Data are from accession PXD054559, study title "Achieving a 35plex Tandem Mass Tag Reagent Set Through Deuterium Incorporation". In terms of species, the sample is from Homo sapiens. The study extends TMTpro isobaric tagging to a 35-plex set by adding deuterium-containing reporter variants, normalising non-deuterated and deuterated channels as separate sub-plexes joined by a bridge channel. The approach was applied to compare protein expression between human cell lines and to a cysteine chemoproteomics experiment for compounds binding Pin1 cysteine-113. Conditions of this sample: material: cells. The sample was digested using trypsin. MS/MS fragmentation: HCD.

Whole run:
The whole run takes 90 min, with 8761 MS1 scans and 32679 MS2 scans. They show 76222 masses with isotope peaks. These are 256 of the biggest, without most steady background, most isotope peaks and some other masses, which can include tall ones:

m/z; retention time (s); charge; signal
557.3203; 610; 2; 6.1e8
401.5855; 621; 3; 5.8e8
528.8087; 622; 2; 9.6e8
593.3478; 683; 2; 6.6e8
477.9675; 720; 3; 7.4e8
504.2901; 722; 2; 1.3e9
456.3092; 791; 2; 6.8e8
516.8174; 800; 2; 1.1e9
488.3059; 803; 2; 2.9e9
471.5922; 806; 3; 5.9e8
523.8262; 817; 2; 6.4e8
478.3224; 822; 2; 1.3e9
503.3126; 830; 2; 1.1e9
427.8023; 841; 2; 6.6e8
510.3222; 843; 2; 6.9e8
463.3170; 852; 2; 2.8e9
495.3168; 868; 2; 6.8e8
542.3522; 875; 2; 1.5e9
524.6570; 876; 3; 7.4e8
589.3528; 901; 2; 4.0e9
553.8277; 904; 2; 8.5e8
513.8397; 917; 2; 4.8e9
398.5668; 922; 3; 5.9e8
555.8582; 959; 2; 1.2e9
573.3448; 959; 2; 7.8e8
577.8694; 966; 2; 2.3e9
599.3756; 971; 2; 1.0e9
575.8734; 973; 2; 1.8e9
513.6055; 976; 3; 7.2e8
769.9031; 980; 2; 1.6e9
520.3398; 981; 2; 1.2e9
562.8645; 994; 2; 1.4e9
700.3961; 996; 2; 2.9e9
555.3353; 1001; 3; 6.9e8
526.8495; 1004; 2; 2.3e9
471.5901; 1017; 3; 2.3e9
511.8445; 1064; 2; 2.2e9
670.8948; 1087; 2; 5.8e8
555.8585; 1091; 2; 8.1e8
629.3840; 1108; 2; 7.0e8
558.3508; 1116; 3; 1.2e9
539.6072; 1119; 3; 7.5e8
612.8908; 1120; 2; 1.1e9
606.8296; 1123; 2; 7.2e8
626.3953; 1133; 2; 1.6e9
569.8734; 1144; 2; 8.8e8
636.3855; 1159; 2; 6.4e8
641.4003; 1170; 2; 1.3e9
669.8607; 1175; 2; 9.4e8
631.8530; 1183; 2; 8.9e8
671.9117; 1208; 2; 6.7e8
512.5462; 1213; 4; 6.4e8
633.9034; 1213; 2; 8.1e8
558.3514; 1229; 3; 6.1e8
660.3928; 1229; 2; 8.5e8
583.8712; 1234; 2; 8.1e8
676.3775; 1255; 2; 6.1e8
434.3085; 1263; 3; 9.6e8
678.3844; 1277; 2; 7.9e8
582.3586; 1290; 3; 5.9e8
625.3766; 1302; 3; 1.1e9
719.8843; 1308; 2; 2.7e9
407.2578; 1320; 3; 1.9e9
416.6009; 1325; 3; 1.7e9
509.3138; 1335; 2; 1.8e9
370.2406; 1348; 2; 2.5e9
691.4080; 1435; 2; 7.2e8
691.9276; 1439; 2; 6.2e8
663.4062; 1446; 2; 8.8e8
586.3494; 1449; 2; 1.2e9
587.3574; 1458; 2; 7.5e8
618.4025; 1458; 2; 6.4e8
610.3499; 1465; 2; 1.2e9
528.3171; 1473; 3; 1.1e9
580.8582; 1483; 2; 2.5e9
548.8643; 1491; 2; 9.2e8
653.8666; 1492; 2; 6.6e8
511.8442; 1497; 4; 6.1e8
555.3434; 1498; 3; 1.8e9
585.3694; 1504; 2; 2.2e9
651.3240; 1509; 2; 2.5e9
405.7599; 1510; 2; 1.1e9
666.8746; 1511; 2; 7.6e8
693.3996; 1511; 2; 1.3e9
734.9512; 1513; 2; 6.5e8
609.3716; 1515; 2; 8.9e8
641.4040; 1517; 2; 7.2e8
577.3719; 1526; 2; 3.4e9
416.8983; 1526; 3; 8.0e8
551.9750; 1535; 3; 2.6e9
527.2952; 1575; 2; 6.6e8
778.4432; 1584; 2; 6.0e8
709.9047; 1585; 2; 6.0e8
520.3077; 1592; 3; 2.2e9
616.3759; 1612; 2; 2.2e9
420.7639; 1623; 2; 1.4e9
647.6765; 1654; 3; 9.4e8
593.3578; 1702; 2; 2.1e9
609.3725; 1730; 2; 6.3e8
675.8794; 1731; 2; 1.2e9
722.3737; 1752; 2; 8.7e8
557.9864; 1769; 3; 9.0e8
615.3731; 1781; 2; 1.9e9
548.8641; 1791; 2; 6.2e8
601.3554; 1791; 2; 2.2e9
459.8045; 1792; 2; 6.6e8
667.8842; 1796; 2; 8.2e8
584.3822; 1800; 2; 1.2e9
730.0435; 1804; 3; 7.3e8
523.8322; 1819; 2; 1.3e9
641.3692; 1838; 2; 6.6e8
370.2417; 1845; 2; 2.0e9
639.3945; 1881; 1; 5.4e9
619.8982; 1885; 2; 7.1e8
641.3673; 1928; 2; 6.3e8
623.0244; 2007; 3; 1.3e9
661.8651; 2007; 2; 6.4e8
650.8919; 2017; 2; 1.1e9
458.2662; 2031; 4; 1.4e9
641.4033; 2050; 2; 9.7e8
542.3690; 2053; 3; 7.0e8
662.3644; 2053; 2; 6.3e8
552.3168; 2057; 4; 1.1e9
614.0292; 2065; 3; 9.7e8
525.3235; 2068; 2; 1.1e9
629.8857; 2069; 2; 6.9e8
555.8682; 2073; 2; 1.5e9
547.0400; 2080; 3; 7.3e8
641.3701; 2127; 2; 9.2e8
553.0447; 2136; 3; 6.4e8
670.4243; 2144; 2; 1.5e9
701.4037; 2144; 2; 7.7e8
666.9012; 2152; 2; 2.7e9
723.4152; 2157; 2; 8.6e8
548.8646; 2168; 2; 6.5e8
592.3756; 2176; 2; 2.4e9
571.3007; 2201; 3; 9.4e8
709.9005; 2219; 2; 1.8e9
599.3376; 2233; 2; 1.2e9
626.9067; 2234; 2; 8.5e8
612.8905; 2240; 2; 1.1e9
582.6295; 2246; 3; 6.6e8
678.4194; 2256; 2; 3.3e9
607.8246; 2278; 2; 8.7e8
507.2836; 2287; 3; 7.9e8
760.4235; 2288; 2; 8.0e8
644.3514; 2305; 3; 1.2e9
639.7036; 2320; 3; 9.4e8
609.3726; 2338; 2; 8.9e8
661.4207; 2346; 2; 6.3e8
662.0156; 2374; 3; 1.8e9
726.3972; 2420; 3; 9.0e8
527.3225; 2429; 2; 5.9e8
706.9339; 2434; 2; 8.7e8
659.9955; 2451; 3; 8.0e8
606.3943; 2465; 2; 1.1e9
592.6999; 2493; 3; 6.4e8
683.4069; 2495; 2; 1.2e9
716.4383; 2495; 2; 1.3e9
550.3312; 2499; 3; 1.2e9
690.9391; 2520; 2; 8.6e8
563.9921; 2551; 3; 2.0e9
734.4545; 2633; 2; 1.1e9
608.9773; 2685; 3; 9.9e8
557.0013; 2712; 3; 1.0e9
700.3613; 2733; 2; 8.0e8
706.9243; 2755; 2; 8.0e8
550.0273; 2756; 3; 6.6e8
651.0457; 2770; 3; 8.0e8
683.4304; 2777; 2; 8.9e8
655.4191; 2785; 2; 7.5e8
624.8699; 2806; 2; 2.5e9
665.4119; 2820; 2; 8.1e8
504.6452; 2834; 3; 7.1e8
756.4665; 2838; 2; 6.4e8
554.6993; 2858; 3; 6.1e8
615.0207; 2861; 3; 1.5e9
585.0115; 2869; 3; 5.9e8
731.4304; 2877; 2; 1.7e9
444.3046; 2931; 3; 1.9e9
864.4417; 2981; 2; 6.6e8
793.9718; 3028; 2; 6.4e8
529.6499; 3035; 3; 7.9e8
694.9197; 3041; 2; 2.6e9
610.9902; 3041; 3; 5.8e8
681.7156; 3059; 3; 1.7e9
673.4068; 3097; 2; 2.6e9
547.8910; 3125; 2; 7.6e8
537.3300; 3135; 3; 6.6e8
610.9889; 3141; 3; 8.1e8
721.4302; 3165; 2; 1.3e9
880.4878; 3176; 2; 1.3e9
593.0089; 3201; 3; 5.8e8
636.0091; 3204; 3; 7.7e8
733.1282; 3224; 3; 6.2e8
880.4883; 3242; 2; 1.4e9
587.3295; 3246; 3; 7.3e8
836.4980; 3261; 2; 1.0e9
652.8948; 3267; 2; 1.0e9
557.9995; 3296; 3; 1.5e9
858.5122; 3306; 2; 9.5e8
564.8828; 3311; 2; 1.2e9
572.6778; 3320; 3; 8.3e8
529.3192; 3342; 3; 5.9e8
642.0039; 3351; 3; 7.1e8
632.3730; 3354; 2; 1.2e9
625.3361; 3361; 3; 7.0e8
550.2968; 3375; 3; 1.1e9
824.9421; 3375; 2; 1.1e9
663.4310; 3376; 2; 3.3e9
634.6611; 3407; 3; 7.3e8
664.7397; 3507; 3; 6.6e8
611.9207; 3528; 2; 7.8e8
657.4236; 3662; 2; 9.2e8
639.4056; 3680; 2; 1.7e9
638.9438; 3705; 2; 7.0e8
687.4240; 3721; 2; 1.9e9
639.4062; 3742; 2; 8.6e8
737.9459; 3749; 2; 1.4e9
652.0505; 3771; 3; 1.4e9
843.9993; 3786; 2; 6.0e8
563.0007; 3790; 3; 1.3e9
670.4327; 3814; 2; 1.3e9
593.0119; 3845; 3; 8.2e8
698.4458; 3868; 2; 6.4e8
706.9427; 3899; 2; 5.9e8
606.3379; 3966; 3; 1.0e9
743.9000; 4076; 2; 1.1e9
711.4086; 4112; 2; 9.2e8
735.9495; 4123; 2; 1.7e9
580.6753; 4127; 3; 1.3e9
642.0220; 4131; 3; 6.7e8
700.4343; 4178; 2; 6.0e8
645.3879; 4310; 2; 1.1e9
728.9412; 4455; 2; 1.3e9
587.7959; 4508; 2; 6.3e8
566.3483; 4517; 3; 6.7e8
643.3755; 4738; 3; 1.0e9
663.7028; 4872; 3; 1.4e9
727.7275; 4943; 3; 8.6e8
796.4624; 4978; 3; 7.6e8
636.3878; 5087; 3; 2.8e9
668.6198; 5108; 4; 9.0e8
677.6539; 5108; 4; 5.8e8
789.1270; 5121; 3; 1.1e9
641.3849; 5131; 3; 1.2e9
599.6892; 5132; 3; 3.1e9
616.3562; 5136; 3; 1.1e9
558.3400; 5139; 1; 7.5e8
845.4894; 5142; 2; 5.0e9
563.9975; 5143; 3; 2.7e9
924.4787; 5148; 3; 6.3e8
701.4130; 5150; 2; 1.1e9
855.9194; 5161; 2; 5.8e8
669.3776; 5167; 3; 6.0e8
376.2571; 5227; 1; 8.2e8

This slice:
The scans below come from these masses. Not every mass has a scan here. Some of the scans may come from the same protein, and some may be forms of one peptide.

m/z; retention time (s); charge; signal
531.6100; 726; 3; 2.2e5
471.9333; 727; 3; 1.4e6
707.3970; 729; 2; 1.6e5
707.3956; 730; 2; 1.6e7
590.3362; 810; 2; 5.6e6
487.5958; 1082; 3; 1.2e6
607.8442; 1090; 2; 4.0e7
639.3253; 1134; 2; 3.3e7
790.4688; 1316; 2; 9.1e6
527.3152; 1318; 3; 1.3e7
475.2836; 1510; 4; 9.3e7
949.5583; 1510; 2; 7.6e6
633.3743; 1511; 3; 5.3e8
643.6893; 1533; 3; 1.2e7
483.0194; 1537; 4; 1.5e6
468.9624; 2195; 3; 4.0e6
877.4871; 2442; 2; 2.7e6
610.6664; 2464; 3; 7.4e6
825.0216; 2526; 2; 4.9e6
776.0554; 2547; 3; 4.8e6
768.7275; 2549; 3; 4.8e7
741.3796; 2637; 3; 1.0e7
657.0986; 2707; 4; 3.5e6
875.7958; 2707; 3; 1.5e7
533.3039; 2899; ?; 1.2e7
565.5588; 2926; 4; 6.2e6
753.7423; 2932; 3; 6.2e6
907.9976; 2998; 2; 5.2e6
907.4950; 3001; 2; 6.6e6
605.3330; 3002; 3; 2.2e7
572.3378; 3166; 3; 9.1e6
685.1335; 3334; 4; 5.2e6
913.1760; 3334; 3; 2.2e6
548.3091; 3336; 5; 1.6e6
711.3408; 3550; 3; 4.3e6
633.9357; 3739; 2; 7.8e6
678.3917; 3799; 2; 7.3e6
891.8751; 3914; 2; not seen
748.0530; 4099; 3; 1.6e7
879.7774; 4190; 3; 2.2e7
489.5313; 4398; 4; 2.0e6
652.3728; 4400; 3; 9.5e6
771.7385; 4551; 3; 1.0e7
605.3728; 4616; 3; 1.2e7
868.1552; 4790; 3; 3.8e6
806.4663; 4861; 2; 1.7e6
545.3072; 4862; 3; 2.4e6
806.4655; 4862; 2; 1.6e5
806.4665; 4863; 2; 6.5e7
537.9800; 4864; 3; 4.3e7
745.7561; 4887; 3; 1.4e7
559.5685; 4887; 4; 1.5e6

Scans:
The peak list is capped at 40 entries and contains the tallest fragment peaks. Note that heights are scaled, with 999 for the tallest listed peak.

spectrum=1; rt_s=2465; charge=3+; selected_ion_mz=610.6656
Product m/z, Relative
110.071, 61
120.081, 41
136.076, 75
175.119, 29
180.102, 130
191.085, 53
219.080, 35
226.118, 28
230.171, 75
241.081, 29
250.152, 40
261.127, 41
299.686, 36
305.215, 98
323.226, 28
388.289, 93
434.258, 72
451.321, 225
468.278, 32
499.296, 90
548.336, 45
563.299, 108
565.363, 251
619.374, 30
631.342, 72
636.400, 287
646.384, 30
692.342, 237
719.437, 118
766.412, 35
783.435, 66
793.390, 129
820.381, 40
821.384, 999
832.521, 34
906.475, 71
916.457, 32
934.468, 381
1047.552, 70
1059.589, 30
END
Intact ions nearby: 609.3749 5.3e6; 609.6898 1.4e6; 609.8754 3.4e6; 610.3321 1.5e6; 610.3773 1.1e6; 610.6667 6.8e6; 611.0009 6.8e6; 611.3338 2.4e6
Interpretation: (tmtpro)-EEEEILM(ox)ANK(tmtpro)
Posterior probability: 99%
Peak annotations:
internal M(ox)A-CO	191.09
internal M(ox)A	219.08
internal LM(ox)	261.13
tag ion	305.22
b1	434.26
y1	451.32
y2-NH3	548.34
b2	563.30
y2	565.36
y3-NH3	619.37
y3	636.40
b3	692.34
y4-CH4SO	719.44
y4-NH3	766.41
y4	783.44
a4	793.39
b4	821.38
y5-CH4SO	832.52
a5	906.48
b5-H2O	916.46
b5	934.47
b6	1047.55

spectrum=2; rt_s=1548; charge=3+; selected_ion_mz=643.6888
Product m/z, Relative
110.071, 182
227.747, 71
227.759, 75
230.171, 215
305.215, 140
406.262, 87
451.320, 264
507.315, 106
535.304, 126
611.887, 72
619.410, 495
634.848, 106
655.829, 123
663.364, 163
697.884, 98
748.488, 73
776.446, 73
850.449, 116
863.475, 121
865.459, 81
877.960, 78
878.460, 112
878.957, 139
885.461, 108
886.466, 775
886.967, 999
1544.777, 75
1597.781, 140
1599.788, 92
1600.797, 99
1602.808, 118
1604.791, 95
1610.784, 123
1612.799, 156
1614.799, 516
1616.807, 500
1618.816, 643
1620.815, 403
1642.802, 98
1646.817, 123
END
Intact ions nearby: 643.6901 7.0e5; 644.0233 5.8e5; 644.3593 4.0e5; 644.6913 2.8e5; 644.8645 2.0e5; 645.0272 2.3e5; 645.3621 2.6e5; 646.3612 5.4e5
Interpretation: (tmtpro)-TEQLSC(cam)MRPAK(tmtpro)
Posterior probability: 99%
Peak annotations:
tag ion	305.22
b1	406.26
y1	451.32
b2	535.30
y3	619.41
b8(2+)	655.83
b3	663.36
y9(2+)	697.88
b4	776.45
b5	863.48

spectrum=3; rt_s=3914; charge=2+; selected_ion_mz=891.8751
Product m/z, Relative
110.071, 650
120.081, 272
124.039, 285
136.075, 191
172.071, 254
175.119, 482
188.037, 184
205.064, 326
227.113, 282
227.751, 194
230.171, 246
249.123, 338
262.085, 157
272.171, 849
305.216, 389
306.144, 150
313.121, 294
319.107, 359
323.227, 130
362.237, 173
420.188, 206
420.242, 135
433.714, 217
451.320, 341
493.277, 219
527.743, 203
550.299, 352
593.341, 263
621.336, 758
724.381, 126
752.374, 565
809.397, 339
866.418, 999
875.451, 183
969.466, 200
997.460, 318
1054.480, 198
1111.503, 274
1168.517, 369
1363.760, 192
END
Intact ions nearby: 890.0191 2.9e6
Interpretation: (tmtpro)-GMGAMGGMGGGMGGGM(ox)F
Posterior probability: 90%
Alternative assignments: (tmtpro)-GMGAMGGMGGGM(ox)GGGMF, 5%
Peak annotations under the best match:
imm. F	120.08
internal GGG	172.07
internal GM(ox)	205.06
y2-CH4SO	249.12
internal GGM(ox)	262.09
tag ion	305.22
y3-CH4SO	306.14
y2	313.12
internal GGGM(ox)	319.11
b1	362.24
y5-CH4SO	420.19
b2	493.28
b3	550.30
a4	593.34
b4	621.34
a5	724.38
b5	752.37
b6	809.40
b7	866.42
a8	969.47
b8	997.46
b9	1054.48
b10	1111.50
b11	1168.52

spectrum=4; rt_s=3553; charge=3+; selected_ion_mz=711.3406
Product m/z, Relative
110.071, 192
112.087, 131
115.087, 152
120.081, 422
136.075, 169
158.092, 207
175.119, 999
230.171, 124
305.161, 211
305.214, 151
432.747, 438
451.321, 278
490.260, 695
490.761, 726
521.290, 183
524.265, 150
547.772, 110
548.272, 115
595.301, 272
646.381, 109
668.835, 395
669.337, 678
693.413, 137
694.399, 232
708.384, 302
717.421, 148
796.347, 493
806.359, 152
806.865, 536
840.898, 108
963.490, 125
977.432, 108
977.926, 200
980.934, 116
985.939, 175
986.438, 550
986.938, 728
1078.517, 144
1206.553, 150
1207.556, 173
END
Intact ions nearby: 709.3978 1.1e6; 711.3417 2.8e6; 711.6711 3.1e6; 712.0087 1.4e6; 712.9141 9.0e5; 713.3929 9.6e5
Interpretation: (tmtpro)-TDC(cam)DIEDDRLAAMFR
Posterior probability: 99%
Peak annotations:
imm. R-NH3	112.09
imm. F	120.08
y1-NH3	158.09
y1	175.12
y2-NH3	305.16
tag ion	305.21
y7(2+)	432.75
y8(2+)	490.26
y8(2+) isotope	490.76
b2	521.29
y4	524.27
y9(2+)	547.77
y9(2+) isotope	548.27
y5	595.30
y11(2+)	668.84
y6	708.38
b4	796.35
y13(2+)	806.36
y10-NH3	1206.55
y10-NH3 isotope	1207.56

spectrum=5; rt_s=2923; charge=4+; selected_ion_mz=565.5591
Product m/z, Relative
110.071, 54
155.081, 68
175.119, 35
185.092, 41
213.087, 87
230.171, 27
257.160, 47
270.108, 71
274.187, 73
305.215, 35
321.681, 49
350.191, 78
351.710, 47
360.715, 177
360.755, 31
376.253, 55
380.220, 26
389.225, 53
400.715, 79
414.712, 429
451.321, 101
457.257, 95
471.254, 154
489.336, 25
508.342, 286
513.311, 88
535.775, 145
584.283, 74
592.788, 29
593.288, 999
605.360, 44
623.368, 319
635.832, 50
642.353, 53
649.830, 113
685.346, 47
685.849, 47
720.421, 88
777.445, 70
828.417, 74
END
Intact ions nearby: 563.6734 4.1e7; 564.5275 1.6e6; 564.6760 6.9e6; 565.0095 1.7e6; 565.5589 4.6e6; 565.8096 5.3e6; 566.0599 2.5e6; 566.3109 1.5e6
Interpretation: (tmtpro)-AHEGEIEDLALGPDGK(tmtpro)
Posterior probability: 99%
Peak annotations:
imm. H	110.07
internal GP	155.08
internal PD-CO	185.09
internal PD	213.09
b2(2+)	257.16
internal GPD	270.11
tag ion	305.22
b3(2+)	321.68
b4(2+)	350.19
y4-H2O(2+)	351.71
y4(2+)	360.72
b1	376.25
y5-H2O(2+)	380.22
y5(2+)	389.23
b5(2+)	414.71
y1	451.32
b6(2+)	471.25
y2	508.34
b2	513.31
b7(2+)	535.78
b8-H2O(2+)	584.28
b8(2+)	593.29
y3-H2O	605.36
y3	623.37
b3	642.35
b9(2+)	649.83
b10(2+)	685.35
b10(2+) isotope	685.85
y4	720.42
y5	777.45
b5	828.42

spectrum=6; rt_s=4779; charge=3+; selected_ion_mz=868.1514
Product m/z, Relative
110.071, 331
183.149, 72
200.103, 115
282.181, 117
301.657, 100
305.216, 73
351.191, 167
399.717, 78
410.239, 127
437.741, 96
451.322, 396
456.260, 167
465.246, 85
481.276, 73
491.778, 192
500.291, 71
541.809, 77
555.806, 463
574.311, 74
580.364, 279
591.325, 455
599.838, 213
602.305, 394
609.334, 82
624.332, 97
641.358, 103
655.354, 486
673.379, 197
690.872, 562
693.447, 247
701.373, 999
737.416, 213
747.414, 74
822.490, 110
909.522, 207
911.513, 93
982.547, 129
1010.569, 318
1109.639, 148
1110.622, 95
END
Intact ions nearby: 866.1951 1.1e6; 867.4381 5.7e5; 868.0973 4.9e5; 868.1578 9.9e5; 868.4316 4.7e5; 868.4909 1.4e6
Interpretation: (tmtpro)-C(cam)HVPLAQAQALVTSELEK(tmtpro)
Posterior probability: 90%
Peak annotations:
imm. H	110.07
internal AQ	200.10
internal PLA	282.18
b2(2+)	301.66
tag ion	305.22
b3(2+)	351.19
b4(2+)	399.72
internal PLAQ	410.24
y1	451.32
b5(2+)	456.26
b1	465.25
internal PLAQA	481.28
b6(2+)	491.78
b7(2+)	555.81
a2	574.31
y2	580.36
b8(2+)	591.33
b2	602.31
internal PLAQAQ	609.33
b9(2+)	655.35
a3	673.38
b10(2+)	690.87
y3	693.45
b3	701.37
b11(2+)	747.41
y4	822.49
y5	909.52
b5	911.51
b6	982.55
y6	1010.57
y7	1109.64

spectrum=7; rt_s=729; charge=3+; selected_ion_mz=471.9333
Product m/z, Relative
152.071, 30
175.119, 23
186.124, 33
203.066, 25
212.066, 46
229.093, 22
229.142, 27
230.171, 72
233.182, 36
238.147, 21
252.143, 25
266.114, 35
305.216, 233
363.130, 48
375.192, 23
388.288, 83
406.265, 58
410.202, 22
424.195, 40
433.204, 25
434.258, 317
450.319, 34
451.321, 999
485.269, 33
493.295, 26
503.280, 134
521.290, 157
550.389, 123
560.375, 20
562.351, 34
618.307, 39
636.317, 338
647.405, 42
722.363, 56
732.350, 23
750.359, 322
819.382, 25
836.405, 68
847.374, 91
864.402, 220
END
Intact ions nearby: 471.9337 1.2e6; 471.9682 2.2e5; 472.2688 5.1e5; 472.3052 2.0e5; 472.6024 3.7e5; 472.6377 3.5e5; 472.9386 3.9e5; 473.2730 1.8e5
Interpretation: (tmtpro)-ESDNNVK(tmtpro)
Posterior probability: 99%
Peak annotations:
internal SD	203.07
internal NN	229.09
tag ion	305.22
a1	406.27
b1	434.26
y1	451.32
a2	493.30
b2-H2O	503.28
b2	521.29
y2	550.39
b3-H2O	618.31
b3	636.32
y3-NH3	647.41
a4	722.36
b4-H2O	732.35
b4	750.36
a5	836.41
b5-NH3	847.37
b5	864.40

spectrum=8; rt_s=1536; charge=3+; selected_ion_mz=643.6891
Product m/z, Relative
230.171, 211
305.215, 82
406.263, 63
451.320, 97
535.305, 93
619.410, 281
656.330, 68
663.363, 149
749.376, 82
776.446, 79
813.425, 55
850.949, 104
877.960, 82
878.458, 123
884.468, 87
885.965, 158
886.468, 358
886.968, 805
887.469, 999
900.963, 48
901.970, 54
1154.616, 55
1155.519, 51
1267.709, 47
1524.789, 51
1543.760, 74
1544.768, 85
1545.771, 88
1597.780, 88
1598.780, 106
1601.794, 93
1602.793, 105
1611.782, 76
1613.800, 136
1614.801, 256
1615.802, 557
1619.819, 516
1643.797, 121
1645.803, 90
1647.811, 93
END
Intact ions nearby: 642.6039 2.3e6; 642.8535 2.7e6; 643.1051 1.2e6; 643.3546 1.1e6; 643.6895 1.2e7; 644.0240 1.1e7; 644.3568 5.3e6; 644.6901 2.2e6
The same precursor as scan 2 and at about the same time. Shared peaks include that scan's b1, b2, b3, b4, y1 and y3.
Interpretation: (tmtpro)-TEQLSC(cam)MRPAK(tmtpro)
Posterior probability: 90%
Peak annotations:
tag ion	305.22
b1	406.26
y1	451.32
b2	535.31
y3	619.41
b3	663.36
b4	776.45

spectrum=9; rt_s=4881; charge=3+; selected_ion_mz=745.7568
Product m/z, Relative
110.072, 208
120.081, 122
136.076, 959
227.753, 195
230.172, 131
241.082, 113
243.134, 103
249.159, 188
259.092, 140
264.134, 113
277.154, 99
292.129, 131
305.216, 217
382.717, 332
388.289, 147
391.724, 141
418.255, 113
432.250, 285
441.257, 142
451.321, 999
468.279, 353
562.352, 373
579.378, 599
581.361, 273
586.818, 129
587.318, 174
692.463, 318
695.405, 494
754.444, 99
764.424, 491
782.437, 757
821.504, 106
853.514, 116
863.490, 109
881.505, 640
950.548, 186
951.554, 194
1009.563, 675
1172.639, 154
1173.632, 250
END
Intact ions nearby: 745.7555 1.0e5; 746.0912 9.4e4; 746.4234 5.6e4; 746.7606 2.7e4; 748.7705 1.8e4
Interpretation: (tmtpro)-YLNSVQYIEELQK(tmtpro)
Posterior probability: 99%
Peak annotations:
imm. Y	136.08
internal EE-H2O	241.08
internal IE	243.13
internal YI-CO	249.16
internal EE	259.09
internal QY-CO	264.13
internal YI	277.15
internal QY	292.13
tag ion	305.22
y1	451.32
b1	468.28
y2-NH3	562.35
y2	579.38
b2	581.36
y3	692.46
b3	695.41
a4	754.44
b4-H2O	764.42
b4	782.44
y4	821.50
a5	853.51
b5-H2O	863.49
b5	881.51
y5	950.55
y5 isotope	951.55
b6	1009.56

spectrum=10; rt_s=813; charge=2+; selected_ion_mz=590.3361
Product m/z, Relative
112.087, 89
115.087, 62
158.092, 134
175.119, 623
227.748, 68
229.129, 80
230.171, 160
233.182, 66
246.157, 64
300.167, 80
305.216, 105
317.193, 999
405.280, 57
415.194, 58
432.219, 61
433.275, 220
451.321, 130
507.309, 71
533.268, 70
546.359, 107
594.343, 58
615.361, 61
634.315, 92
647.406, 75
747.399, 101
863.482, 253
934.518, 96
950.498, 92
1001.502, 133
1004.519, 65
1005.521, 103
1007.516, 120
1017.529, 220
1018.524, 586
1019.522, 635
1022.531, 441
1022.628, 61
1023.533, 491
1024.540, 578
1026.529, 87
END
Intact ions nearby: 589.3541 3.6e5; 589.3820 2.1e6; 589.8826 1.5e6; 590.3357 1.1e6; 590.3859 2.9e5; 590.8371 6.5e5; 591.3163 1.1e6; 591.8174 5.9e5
Interpretation: (tmtpro)-QLTTDAAR
Posterior probability: 99%
Peak annotations:
imm. R-NH3	112.09
y1-NH3	158.09
y1	175.12
y2-NH3	229.13
y2	246.16
y3-NH3	300.17
tag ion	305.22
y3	317.19
a1	405.28
y4-NH3	415.19
y4	432.22
b1	433.28
y5	533.27
b2	546.36
y6	634.32
b3	647.41
y7	747.40
b5	863.48
b6	934.52

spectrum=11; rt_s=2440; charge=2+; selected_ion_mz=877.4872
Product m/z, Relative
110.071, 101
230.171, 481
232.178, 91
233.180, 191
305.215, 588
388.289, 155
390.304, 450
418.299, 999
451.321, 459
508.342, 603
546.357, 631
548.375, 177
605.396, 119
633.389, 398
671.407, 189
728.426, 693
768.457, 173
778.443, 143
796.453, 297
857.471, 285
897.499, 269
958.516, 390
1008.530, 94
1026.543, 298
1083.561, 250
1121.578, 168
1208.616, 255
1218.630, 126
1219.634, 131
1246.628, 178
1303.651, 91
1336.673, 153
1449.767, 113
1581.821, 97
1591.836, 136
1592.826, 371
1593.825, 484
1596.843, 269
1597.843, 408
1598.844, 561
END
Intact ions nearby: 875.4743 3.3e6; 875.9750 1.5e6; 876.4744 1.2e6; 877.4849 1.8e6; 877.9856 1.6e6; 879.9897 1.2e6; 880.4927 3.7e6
Interpretation: (tmtpro)-LQSYTEGYGK(tmtpro)
Posterior probability: 99%
Peak annotations:
tag ion	305.22
a1	390.30
b1	418.30
y1	451.32
y2	508.34
b2	546.36
a3	605.40
b3	633.39
y3	671.41
y4	728.43
a4	768.46
b4-H2O	778.44
b4	796.45
y5	857.47
b5	897.50
y6	958.52
b6-H2O	1008.53
b6	1026.54
b7	1083.56
y7	1121.58
y8	1208.62
a8	1218.63
a8 isotope	1219.63
b8	1246.63
b9	1303.65
y9	1336.67

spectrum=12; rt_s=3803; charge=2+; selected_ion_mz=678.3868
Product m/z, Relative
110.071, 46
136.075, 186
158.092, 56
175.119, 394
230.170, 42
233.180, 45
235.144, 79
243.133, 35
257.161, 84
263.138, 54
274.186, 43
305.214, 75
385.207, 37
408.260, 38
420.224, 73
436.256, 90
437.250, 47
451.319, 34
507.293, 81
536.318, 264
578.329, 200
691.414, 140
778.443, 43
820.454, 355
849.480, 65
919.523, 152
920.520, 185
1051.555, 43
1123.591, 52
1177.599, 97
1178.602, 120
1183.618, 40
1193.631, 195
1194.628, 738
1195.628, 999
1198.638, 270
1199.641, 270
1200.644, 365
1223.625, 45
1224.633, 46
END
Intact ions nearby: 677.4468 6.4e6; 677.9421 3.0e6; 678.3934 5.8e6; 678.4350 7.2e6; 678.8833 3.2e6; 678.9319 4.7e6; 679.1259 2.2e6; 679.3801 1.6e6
Interpretation: (tmtpro)-MAALEVYVR
Posterior probability: 99%
Peak annotations:
imm. Y	136.08
y1-NH3	158.09
y1	175.12
internal VY-CO	235.14
internal LE	243.13
y2-NH3	257.16
internal VY	263.14
y2	274.19
tag ion	305.21
internal AALE	385.21
a1	408.26
y3-NH3	420.22
b1	436.26
y3	437.25
b2	507.29
y4	536.32
b3	578.33
b4	691.41
y6	778.44
b5	820.45
y7	849.48
b6	919.52
y8	920.52

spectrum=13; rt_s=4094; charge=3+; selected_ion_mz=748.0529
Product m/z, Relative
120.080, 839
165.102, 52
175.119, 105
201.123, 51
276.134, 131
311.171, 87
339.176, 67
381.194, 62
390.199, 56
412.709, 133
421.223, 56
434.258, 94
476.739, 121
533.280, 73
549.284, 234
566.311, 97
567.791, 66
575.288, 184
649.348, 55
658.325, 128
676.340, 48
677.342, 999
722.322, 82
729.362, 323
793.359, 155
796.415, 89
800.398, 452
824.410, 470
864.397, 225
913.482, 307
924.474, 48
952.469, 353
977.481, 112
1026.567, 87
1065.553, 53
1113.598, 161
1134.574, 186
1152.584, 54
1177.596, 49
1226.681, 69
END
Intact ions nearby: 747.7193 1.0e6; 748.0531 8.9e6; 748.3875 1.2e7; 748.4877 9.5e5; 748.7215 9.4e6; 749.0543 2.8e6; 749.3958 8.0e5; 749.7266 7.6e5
Interpretation: (tmtpro)-EDQFQLSLLAAM(ox)GNTQR
Posterior probability: 99%
Peak annotations:
imm. F	120.08
y1	175.12
internal LS	201.12
internal QF	276.13
b1	434.26
b2	549.28
y5	575.29
a3	649.35
y6-CH4SO	658.33
b3	677.34
y6	722.32
y7-CH4SO	729.36
y7	793.36
a4	796.42
y8-CH4SO	800.40
b4	824.41
y8	864.40
y9-CH4SO	913.48
a5	924.47
b5	952.47
y9	977.48
y10-CH4SO	1026.57
b6	1065.55
y11-CH4SO	1113.60
b7-H2O	1134.57
b7	1152.58
y11	1177.60
y12-CH4SO	1226.68

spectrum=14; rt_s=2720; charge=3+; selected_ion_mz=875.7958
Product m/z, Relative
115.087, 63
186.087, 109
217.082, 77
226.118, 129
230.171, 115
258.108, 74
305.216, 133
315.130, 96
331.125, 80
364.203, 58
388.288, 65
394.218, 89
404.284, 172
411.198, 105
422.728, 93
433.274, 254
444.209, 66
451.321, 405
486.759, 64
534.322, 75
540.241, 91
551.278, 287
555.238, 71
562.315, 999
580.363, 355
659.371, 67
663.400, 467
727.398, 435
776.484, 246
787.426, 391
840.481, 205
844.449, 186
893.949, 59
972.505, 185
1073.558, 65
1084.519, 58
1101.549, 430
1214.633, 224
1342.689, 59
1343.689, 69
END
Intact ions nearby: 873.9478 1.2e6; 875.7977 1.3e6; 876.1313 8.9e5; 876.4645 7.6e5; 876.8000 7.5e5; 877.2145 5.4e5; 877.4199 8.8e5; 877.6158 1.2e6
Interpretation: (tmtpro)-QEPQGQEIQSENLIM(ox)EK(tmtpro)
Posterior probability: 99%
Peak annotations:
internal QG	186.09
internal SE	217.08
internal PQ	226.12
internal QE	258.11
tag ion	305.22
internal GQE	315.13
internal SEN	331.13
y3(2+)	364.20
internal PQGQ	411.20
b1	433.27
internal SENL	444.21
y1	451.32
a2	534.32
internal PQGQE	540.24
b2	562.32
y2	580.36
b3	659.37
y3-CH4SO	663.40
y3	727.40
y4-CH4SO	776.48
b4	787.43
y4	840.48
b5	844.45
b6	972.51
a7	1073.56
b7-NH3	1084.52
b7	1101.55
b8	1214.63
b9	1342.69
b9 isotope	1343.69

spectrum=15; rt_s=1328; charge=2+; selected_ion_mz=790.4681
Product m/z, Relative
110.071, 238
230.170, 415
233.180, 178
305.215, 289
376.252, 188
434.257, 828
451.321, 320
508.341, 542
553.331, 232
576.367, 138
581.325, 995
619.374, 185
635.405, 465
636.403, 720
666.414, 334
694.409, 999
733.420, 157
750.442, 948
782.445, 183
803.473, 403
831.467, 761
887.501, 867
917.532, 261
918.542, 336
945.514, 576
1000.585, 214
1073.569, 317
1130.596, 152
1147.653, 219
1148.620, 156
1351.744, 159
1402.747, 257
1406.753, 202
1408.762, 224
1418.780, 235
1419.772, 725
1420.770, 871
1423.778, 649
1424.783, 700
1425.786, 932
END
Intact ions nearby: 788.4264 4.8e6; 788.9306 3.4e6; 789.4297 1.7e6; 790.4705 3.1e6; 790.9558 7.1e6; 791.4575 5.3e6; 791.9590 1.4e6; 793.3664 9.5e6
Interpretation: (tmtpro)-ALSSPGQPSK(tmtpro)
Posterior probability: 90%
Peak annotations:
tag ion	305.22
b1	376.25
y1	451.32
b3	576.37
y3	635.41
y6	917.53

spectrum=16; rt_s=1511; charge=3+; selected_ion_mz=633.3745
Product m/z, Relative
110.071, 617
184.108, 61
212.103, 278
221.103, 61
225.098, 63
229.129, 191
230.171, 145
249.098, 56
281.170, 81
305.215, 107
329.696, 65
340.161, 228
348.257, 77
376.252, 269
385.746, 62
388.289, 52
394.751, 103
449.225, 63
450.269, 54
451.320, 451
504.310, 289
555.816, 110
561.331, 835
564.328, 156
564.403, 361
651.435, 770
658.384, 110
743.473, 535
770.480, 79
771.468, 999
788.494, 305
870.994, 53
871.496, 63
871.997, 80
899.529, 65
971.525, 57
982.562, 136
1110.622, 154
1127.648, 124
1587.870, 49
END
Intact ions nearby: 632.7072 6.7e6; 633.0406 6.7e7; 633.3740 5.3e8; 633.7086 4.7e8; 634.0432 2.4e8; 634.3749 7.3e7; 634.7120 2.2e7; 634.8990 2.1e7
Interpretation: (tmtpro)-AQGPLPNQHSLK(tmtpro)
Posterior probability: 99%
Peak annotations:
imm. H	110.07
internal PN-CO	184.11
internal PN	212.10
internal HS	225.10
tag ion	305.22
internal PNQ	340.16
a1	348.26
b1	376.25
y4-H2O(2+)	385.75
y4(2+)	394.75
y5-NH3(2+)	450.27
y1	451.32
b2	504.31
y7-NH3(2+)	555.82
b3	561.33
y7(2+)	564.33
y2	564.40
y3	651.44
b4	658.38
a5	743.47
y4-H2O	770.48
b5	771.47
y4	788.49
y5-NH3	899.53
b7	982.56
b8	1110.62
y7	1127.65

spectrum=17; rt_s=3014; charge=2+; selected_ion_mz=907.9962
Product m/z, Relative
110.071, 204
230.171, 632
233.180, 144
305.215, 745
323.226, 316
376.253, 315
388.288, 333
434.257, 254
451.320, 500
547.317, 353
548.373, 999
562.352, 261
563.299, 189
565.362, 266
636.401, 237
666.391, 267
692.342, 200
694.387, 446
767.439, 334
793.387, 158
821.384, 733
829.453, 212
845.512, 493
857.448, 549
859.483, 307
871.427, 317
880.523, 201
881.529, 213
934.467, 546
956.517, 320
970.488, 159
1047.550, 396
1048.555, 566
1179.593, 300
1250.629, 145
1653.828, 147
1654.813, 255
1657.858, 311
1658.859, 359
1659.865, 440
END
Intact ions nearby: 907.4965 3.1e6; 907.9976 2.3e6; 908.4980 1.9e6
Interpretation: (tmtpro)-EEEEILMANK(tmtpro) via the M+1 peak
Posterior probability: 99%
Peak annotations:
tag ion	305.22
b1	434.26
y1	451.32
b2	563.30
y2	565.36
y3	636.40
b3	692.34
y4	767.44
a4	793.39
b4	821.38
y5	880.52
y5 isotope	881.53
b5	934.47
b6	1047.55
b6 isotope	1048.56

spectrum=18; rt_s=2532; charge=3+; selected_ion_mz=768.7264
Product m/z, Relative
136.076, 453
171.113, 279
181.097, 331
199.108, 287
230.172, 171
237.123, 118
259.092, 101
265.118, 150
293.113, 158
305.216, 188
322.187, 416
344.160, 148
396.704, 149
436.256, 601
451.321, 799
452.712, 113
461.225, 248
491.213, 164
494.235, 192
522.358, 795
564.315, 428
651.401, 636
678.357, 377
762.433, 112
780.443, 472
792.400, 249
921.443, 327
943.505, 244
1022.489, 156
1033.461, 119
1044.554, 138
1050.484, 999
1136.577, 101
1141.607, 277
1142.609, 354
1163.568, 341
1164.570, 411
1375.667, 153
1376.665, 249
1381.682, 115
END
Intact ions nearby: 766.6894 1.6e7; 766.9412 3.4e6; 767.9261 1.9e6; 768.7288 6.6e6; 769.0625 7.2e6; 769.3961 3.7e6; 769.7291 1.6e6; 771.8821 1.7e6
Interpretation: (tmtpro)-MQNNEELPTYEEAK(tmtpro)
Posterior probability: 99%
Peak annotations:
imm. Y	136.08
internal PT-CO	171.11
internal PT-H2O	181.10
internal PT	199.11
internal TY-CO	237.12
internal EE	259.09
internal TY	265.12
internal YE	293.11
tag ion	305.22
b1	436.26
y1	451.32
internal PTYE	491.21
y2	522.36
b2	564.32
y3	651.40
b3	678.36
y4-H2O	762.43
y4	780.44
b4	792.40
b5	921.44
y5	943.51
a6	1022.49
b6-NH3	1033.46
y6	1044.55
b6	1050.48
y7	1141.61
y7 isotope	1142.61
b7	1163.57
b7 isotope	1164.57

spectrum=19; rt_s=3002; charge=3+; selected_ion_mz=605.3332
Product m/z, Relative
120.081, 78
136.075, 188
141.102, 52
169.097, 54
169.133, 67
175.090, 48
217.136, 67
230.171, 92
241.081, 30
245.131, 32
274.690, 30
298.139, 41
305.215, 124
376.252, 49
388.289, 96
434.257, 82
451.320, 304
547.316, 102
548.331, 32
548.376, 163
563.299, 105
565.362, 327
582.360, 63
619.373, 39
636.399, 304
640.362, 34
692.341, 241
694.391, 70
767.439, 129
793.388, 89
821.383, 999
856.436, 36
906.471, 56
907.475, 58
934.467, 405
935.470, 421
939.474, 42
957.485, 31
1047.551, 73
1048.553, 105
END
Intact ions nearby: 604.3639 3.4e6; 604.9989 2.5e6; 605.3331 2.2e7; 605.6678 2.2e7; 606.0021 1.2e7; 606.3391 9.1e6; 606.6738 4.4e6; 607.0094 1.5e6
Against scan 1, the neutral mass is about 16.00 Da lighter. The peaks in common include scan 1's b2, b3, b4, b5, b6, y1, y2 and y3. Moved by the same mass: scan 1's y4 to 767.44.
Interpretation: (tmtpro)-EEEEILMANK(tmtpro)
Posterior probability: 99%
Peak annotations:
internal LM-CO	217.14
internal LM	245.13
tag ion	305.22
b1	434.26
y1	451.32
y2-NH3	548.33
b2	563.30
y2	565.36
y3-NH3	619.37
y3	636.40
b3	692.34
y4	767.44
a4	793.39
b4	821.38
a5	906.47
a5 isotope	907.48
b5	934.47
b5 isotope	935.47
b6	1047.55

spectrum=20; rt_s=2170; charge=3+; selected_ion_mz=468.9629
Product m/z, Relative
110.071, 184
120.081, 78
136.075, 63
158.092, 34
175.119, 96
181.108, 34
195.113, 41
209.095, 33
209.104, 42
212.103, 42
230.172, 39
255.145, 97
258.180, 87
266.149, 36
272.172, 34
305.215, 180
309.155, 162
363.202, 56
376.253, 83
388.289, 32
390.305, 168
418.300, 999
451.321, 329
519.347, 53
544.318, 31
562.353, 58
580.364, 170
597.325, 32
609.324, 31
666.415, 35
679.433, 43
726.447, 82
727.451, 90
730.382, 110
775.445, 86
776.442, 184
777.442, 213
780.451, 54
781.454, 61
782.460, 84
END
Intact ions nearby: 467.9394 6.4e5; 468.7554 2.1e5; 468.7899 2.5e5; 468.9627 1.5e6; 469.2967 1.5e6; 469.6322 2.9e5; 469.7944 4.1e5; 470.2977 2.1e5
Interpretation: (tmtpro)-IPPNVEK(tmtpro)
Posterior probability: 98%
Peak annotations:
internal PP	195.11
internal PN	212.10
tag ion	305.22
internal PPN	309.16
a1	390.31
b1	418.30
y1	451.32
y2-H2O	562.35
y2	580.36
y3	679.43
b4	726.45
y4-NH3	776.44

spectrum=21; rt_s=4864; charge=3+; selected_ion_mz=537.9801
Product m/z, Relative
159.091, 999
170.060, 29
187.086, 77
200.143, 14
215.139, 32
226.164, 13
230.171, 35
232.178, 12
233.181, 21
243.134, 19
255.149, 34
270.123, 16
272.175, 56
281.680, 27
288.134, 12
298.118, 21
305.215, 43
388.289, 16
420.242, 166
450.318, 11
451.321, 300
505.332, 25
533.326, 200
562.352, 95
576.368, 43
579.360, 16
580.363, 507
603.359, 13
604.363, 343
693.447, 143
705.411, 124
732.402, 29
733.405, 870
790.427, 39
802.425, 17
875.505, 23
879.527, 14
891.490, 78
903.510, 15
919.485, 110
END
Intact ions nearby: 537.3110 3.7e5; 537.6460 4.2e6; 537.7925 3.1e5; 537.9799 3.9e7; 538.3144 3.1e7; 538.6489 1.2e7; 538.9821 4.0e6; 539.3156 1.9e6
Interpretation: (tmtpro)-DLAEWLEK(tmtpro)
Posterior probability: 99%
Peak annotations:
imm. W	159.09
internal LE-CO	215.14
y1(2+)	226.16
internal LE	243.13
y2-H2O(2+)	281.68
tag ion	305.22
b1	420.24
y1	451.32
a2	505.33
b2	533.33
y2-H2O	562.35
a3	576.37
y2	580.36
b3	604.36
y3	693.45
a4	705.41
b4	733.41
y4	879.53
a5	891.49
b5	919.49

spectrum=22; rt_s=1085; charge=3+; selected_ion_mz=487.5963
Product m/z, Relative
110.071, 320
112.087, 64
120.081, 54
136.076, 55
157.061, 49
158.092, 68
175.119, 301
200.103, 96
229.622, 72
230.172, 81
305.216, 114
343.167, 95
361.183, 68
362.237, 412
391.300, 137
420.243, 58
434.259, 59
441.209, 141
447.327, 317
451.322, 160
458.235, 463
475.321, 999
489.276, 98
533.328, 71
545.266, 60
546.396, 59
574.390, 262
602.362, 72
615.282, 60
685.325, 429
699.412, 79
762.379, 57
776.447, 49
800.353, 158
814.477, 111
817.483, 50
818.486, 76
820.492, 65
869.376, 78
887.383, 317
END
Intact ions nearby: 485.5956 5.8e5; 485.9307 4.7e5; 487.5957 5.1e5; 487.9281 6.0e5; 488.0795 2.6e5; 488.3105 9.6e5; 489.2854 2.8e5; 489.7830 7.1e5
Interpretation: (tmtpro)-GLVSDGT(-h2o)SPGER
Posterior probability: 85%
Peak annotations:
imm. R-NH3	112.09
y1-NH3	158.09
y1	175.12
y4(2+)	229.62
tag ion	305.22
y7(2+)	343.17
y3	361.18
b1	362.24
y4-NH3	441.21
a2	447.33
y4	458.24
b2	475.32
y5	545.27
a3	546.40
b3	574.39
y7	685.33
b5	776.45
y8	800.35
y9-H2O	869.38
y9	887.38

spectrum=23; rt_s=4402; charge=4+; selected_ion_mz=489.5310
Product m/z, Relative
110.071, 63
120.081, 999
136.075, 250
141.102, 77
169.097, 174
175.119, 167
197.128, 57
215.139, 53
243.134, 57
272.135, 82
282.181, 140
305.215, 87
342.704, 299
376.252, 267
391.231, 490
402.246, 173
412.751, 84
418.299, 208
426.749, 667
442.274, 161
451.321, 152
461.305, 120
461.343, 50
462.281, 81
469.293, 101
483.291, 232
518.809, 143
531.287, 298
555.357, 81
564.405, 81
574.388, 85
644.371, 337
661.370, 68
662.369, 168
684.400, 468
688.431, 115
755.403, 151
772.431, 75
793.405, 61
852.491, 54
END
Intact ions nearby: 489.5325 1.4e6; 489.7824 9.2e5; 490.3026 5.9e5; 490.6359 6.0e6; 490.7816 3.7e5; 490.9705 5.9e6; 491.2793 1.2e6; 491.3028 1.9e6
Interpretation: (tmtpro)-HLEPALAFQLELNR
Posterior probability: 99%
Peak annotations:
imm. H	110.07
imm. F	120.08
internal PA-CO	141.10
internal PA	169.10
y1	175.12
internal LE-CO	215.14
internal LE	243.13
y2-NH3	272.14
internal PAL	282.18
tag ion	305.22
b3(2+)	342.70
b4(2+)	391.23
y3	402.25
b5(2+)	426.75
b1	442.27
b6(2+)	483.29
b7(2+)	518.81
y4	531.29
b2	555.36
y5	644.37
b3	684.40
y6-NH3	755.40
y6	772.43
b5	852.49

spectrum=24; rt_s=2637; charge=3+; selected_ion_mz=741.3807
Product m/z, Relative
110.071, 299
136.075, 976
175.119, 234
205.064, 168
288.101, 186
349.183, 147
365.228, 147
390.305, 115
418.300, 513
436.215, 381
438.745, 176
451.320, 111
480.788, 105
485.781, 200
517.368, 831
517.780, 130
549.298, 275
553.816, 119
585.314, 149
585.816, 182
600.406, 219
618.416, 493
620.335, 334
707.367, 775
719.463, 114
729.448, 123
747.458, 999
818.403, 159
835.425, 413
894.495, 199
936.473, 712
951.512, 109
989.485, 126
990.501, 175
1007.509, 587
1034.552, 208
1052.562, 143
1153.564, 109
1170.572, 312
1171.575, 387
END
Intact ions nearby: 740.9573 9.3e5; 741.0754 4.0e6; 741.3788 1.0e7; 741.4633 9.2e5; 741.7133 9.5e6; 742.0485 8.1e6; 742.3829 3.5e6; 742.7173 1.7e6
Interpretation: (tmtpro)-LVTEM(ox)GTYATQSALSSSR
Posterior probability: 99%
Peak annotations:
imm. Y	136.08
y1	175.12
internal M(ox)G	205.06
y3	349.18
a1	390.31
b1	418.30
y4	436.22
b2	517.37
y5	549.30
b3-H2O	600.41
b3	618.42
y6	620.34
y7	707.37
a4	719.46
b4-H2O	729.45
b4	747.46
y8-NH3	818.40
y8	835.43
b5	894.50
y9	936.47
b6	951.51
y10	1007.51
b7-H2O	1034.55
b7	1052.56
y11	1170.57
y11 isotope	1171.58

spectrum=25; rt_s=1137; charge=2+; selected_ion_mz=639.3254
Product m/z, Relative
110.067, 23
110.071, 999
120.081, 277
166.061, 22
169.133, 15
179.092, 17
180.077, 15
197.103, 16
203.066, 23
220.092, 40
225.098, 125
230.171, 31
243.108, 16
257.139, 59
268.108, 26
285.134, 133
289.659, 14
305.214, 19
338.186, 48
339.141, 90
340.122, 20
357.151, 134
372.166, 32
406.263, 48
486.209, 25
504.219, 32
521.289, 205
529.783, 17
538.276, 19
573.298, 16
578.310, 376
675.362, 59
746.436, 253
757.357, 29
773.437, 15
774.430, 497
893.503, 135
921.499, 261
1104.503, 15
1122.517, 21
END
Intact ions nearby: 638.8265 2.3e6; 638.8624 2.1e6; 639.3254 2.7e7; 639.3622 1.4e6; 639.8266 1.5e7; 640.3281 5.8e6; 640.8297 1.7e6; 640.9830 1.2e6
Interpretation: (tmtpro)-TDGPVFHSN
Posterior probability: 99%
Peak annotations:
imm. H	110.07
imm. F	120.08
internal HS-CO	197.10
y2-NH3	203.07
y2	220.09
internal HS	225.10
internal FH-CO	257.14
internal FH	285.13
tag ion	305.21
y3-H2O	339.14
y3-NH3	340.12
y3	357.15
internal FHS	372.17
b1	406.26
y4-H2O	486.21
y4	504.22
b2	521.29
b7(2+)	529.78
b8(2+)	573.30
b3	578.31
b4	675.36
a5	746.44
y7	757.36
b5	774.43
a6	893.50
b6	921.50

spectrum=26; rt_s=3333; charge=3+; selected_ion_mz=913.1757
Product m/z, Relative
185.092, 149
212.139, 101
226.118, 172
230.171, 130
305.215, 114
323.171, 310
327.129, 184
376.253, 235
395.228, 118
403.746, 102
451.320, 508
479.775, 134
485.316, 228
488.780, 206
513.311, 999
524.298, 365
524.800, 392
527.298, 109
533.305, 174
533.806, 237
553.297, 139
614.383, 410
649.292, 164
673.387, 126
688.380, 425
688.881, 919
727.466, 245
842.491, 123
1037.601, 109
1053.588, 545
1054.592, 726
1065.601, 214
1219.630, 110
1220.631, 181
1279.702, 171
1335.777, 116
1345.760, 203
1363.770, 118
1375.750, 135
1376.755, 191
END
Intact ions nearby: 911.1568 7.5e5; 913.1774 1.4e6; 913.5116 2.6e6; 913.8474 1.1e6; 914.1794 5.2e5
Interpretation: (tmtpro)-AHPPVTSAPLSPPQPNDLYK(tmtpro)
Posterior probability: 99%
Peak annotations:
internal SP	185.09
internal PQ	226.12
tag ion	305.22
internal PPQ	323.17
internal PND	327.13
b1	376.25
internal PPVT	395.23
b5(2+)	403.75
y1	451.32
a2	485.32
b7-H2O(2+)	488.78
b2	513.31
b8-H2O(2+)	524.30
b8-H2O(2+) isotope	524.80
y6(2+)	527.30
b8(2+)	533.31
internal PPVTSA	553.30
y2	614.38
internal PPQPND	649.29
y9(2+)	688.38
y3	727.47
y4	842.49
a8	1037.60
y6	1053.59
b8	1065.60
y9	1375.75
y9 isotope	1376.76

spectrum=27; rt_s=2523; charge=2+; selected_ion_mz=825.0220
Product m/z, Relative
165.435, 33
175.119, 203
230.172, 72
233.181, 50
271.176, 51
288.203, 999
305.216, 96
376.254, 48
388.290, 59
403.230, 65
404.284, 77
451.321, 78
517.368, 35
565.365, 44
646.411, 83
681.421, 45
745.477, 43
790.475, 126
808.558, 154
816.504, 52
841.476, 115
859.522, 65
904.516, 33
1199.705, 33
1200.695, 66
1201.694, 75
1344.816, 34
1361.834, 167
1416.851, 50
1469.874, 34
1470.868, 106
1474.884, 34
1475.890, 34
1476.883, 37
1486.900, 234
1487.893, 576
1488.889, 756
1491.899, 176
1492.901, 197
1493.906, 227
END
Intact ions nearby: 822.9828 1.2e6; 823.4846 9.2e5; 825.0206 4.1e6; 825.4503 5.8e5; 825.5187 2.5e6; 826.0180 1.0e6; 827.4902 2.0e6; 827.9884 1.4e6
Interpretation: (tmtpro)-AK(tmtpro)PVLEDLR
Posterior probability: 90%
Peak annotations:
y1	175.12
y2-NH3	271.18
y2	288.20
tag ion	305.22
b1	376.25
y3	403.23
b7(2+)	681.42
b2	808.56
prec-NH3(2+)	816.50
y7	841.48
b7-NH3	1344.82
b7	1361.83
b8	1474.88
b8 isotope	1475.89
b8 2nd isotope	1476.88

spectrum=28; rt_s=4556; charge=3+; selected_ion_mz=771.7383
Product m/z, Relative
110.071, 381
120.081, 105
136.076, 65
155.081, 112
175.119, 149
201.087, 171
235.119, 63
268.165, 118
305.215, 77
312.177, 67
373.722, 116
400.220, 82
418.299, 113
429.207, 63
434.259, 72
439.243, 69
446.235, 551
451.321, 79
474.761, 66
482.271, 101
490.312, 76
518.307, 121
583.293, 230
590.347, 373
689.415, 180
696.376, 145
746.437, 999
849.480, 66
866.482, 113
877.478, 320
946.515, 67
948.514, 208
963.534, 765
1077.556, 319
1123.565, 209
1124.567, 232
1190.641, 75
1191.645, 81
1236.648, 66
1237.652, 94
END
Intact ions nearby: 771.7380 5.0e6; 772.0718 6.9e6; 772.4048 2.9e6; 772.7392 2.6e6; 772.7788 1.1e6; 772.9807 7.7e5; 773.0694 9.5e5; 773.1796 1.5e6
Interpretation: (tmtpro)-LGDVGMAELC(cam)PGLLHPSSR
Posterior probability: 99%
Peak annotations:
imm. H	110.07
internal PG	155.08
y1	175.12
internal AE	201.09
internal HP	235.12
internal PGL	268.17
tag ion	305.22
b1	418.30
y4-NH3	429.21
y4	446.24
y9(2+)	482.27
internal PGLLH	518.31
y5	583.29
b3	590.35
b4	689.42
y6	696.38
b5	746.44
a6	849.48
y8	866.48
b6	877.48
y9-NH3	946.52
b7	948.51
y9	963.53
b8	1077.56
y10	1123.57
y10 isotope	1124.57
b9	1190.64
b9 isotope	1191.65
y11	1236.65
y11 isotope	1237.65

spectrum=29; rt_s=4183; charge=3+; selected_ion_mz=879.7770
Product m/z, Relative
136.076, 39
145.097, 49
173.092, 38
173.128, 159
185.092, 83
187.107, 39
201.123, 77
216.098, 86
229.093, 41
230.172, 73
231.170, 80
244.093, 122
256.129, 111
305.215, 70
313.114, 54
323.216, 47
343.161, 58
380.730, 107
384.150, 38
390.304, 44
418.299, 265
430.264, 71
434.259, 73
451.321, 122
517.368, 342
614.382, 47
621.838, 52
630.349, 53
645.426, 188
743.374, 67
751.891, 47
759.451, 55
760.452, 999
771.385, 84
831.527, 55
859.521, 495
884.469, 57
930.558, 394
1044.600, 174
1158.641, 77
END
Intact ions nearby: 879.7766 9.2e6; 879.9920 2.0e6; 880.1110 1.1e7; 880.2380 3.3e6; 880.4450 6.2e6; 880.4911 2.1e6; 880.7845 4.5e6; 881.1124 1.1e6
Interpretation: (tmtpro)-LVQDVANNTNEEAGDGTTTATVL
Posterior probability: 90%
Peak annotations:
internal TA-CO	145.10
internal TA	173.09
internal TV-CO	173.13
internal TV	201.12
internal NT	216.10
internal NN	229.09
y2	231.17
internal QD	244.09
tag ion	305.22
internal VQD	343.16
a1	390.30
b1	418.30
b2	517.37
b3	645.43
b4	760.45
a5	831.53
b5	859.52
b6	930.56
b7	1044.60
b8	1158.64

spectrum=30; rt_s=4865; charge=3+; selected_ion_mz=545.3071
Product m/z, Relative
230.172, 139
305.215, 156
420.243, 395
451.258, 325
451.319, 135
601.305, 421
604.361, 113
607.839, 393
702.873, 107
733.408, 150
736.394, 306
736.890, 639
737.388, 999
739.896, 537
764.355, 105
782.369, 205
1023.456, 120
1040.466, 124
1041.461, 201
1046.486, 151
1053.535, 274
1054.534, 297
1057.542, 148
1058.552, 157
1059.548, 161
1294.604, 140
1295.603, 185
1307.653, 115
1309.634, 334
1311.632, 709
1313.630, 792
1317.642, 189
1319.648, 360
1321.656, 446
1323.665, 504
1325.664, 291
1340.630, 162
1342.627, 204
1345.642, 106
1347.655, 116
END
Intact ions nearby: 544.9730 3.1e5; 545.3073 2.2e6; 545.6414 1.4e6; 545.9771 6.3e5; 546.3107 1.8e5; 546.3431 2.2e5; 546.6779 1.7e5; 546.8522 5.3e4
Interpretation: no confident match

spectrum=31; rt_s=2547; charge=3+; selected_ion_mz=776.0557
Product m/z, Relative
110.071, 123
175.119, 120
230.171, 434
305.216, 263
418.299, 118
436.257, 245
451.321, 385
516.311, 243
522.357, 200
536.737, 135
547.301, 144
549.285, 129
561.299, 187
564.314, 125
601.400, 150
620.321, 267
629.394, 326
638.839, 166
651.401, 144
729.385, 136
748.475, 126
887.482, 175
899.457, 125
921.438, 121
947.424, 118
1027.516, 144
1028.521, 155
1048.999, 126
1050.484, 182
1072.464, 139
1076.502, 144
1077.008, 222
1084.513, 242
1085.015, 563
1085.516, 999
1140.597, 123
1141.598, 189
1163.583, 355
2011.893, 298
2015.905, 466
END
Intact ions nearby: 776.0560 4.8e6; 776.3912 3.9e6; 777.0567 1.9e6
Relative to scan 18, this peptide measures about 21.99 Da heavier. The peaks in common include that scan's b1, b2, b5, y1, y2, y3 and y7. Moved by the same mass: that scan's b6 to 1072.46.
Interpretation: (tmtpro)-MQNNEELPTYEEAK(tmtpro), carrying a sodium ion in place of a proton (+21.982 Da) at an undetermined site
Posterior probability: 90%
Peak annotations:
tag ion	305.22
b1	436.26
y1	451.32
y2	522.36
b2	564.31
y3	651.40
b5	921.44
y6-NH3	1027.52
y6-NH3 isotope	1028.52
b6	1072.46
y7	1141.60
prec(2+)	1163.58

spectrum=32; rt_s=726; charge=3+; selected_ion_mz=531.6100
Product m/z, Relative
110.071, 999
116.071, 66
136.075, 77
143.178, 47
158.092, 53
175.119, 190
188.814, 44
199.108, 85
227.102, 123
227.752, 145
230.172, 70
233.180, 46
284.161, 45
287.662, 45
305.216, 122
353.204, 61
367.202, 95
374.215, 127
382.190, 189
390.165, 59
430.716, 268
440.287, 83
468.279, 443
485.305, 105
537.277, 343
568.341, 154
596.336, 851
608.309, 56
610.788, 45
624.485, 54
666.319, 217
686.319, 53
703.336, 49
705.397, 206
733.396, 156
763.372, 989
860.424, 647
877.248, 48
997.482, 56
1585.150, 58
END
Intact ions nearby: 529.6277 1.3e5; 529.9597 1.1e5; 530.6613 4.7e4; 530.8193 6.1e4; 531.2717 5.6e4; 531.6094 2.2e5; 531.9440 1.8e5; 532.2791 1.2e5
Interpretation: (tmtpro)-YQHPPEYGAAR
Posterior probability: 99%
Peak annotations:
imm. H	110.07
imm. Y	136.08
y1-NH3	158.09
y1	175.12
internal PE-CO	199.11
internal PE	227.10
tag ion	305.22
b3(2+)	367.20
y4	374.22
y7(2+)	382.19
internal PEY	390.17
y8(2+)	430.72
a1	440.29
b1	468.28
y5	537.28
a2	568.34
b2	596.34
y6	666.32
a3	705.40
b3	733.40
y7	763.37
y8	860.42
y9	997.48

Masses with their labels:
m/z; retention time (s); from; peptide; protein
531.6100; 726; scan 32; (tmtpro)-YQHPPEYGAAR; AMOT
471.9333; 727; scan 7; (tmtpro)-ESDNNVK(tmtpro); COPB1
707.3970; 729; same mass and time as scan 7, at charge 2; (tmtpro)-ESDNNVK(tmtpro); COPB1
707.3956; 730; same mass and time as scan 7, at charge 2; (tmtpro)-ESDNNVK(tmtpro); COPB1
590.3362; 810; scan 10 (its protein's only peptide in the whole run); (tmtpro)-QLTTDAAR; MED8 (rests on one peptide)
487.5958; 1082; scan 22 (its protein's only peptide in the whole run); (tmtpro)-GLVSDGT(-h2o)SPGER; SH2B1 (rests on one peptide)
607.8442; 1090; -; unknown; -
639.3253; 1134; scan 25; (tmtpro)-TDGPVFHSN; AMOT
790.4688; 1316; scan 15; (tmtpro)-ALSSPGQPSK(tmtpro); SMAD5
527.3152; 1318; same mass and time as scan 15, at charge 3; (tmtpro)-ALSSPGQPSK(tmtpro); SMAD5
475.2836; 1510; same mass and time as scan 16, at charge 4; (tmtpro)-AQGPLPNQHSLK(tmtpro); AMOT
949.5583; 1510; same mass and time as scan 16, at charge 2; (tmtpro)-AQGPLPNQHSLK(tmtpro); AMOT
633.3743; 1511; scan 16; (tmtpro)-AQGPLPNQHSLK(tmtpro); AMOT
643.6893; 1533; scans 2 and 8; (tmtpro)-TEQLSC(cam)MRPAK(tmtpro); AMOT
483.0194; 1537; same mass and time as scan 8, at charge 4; (tmtpro)-TEQLSC(cam)MRPAK(tmtpro); AMOT
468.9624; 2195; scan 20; (tmtpro)-IPPNVEK(tmtpro); ACACA
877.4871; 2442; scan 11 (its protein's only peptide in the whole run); (tmtpro)-LQSYTEGYGK(tmtpro); SLC38A9 (rests on one peptide)
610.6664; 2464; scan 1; (tmtpro)-EEEEILM(ox)ANK(tmtpro); AMOT
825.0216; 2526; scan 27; (tmtpro)-AK(tmtpro)PVLEDLR; APOA1 of Bos taurus, a contaminant
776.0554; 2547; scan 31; (tmtpro)-MQNNEELPTYEEAK(tmtpro), carrying a sodium ion in place of a proton (+21.982 Da) at an undetermined site; AMOT
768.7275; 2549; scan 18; (tmtpro)-MQNNEELPTYEEAK(tmtpro); AMOT
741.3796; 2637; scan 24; (tmtpro)-LVTEM(ox)GTYATQSALSSSR; COPB1
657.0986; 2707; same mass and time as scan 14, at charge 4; (tmtpro)-QEPQGQEIQSENLIM(ox)EK(tmtpro); AMOT
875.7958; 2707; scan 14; (tmtpro)-QEPQGQEIQSENLIM(ox)EK(tmtpro); AMOT
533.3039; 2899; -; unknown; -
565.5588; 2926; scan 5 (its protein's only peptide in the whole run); (tmtpro)-AHEGEIEDLALGPDGK(tmtpro); PREB (rests on one peptide)
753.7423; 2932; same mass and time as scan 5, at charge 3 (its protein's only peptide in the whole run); (tmtpro)-AHEGEIEDLALGPDGK(tmtpro); PREB (rests on one peptide)
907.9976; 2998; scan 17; (tmtpro)-EEEEILMANK(tmtpro) via the M+1 peak; AMOT
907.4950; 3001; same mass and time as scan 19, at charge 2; (tmtpro)-EEEEILMANK(tmtpro); AMOT
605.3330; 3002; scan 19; (tmtpro)-EEEEILMANK(tmtpro); AMOT
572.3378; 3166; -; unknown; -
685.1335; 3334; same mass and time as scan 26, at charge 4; (tmtpro)-AHPPVTSAPLSPPQPNDLYK(tmtpro); AMOT
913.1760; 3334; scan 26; (tmtpro)-AHPPVTSAPLSPPQPNDLYK(tmtpro); AMOT
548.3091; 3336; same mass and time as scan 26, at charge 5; (tmtpro)-AHPPVTSAPLSPPQPNDLYK(tmtpro); AMOT
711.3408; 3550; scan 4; (tmtpro)-TDC(cam)DIEDDRLAAMFR; ACACA
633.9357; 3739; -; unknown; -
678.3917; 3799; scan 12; (tmtpro)-MAALEVYVR; ACACA
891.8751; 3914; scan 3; (tmtpro)-GMGAMGGMGGGMGGGM(ox)F (site uncertain); HSPD1
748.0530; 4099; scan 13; (tmtpro)-EDQFQLSLLAAM(ox)GNTQR; COPB1
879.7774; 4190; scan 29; (tmtpro)-LVQDVANNTNEEAGDGTTTATVL; HSPD1
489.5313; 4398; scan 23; (tmtpro)-HLEPALAFQLELNR; ACACA (or a close relative)
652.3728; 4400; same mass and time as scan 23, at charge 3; (tmtpro)-HLEPALAFQLELNR; ACACA (or a close relative)
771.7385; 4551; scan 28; (tmtpro)-LGDVGMAELC(cam)PGLLHPSSR; RNH1
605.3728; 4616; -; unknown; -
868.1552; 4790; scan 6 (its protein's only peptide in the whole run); (tmtpro)-C(cam)HVPLAQAQALVTSELEK(tmtpro); FAM136A (rests on one peptide)
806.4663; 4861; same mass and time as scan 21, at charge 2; (tmtpro)-DLAEWLEK(tmtpro); ACACA
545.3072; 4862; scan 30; unknown; -
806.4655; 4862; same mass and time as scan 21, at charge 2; (tmtpro)-DLAEWLEK(tmtpro); ACACA
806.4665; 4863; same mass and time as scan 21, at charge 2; (tmtpro)-DLAEWLEK(tmtpro); ACACA
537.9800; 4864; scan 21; (tmtpro)-DLAEWLEK(tmtpro); ACACA
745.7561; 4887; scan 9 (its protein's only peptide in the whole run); (tmtpro)-YLNSVQYIEELQK(tmtpro); RALGPS2 (rests on one peptide)
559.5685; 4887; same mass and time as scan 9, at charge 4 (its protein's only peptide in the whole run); (tmtpro)-YLNSVQYIEELQK(tmtpro); RALGPS2 (rests on one peptide)

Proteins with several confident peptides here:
- Scans 1, 2, 8, 14, 16, 17, 18, 19, 25, 26, 31 and 32: 8 peptides of Angiomotin (AMOT, Q4VCS5). These scans cover residues 78-94, 100-113, 190-209, 220-231, 281-291, 730-739, 776-786 and 1052-1060 of its 1084 residues.
- Scans 3 and 29: 2 peptides of 60 kDa heat shock protein, mitochondrial (HSPD1, P10809). These scans cover residues 97-119 and 557-573 of its 573 residues.
- Scans 4, 12, 20, 21 and 23: 5 peptides of Acetyl-CoA carboxylase 1 (ACACA, Q13085). These scans cover residues 910-916, 1147-1155, 1295-1309, 1372-1385 and 2269-2276 of its 2346 residues. 1 of the peptides could also come from a close relative.
- Scans 7, 13 and 24: 3 peptides of Coatomer subunit beta (COPB1, P53618). These scans cover residues 292-298, 514-531 and 686-702 of its 953 residues.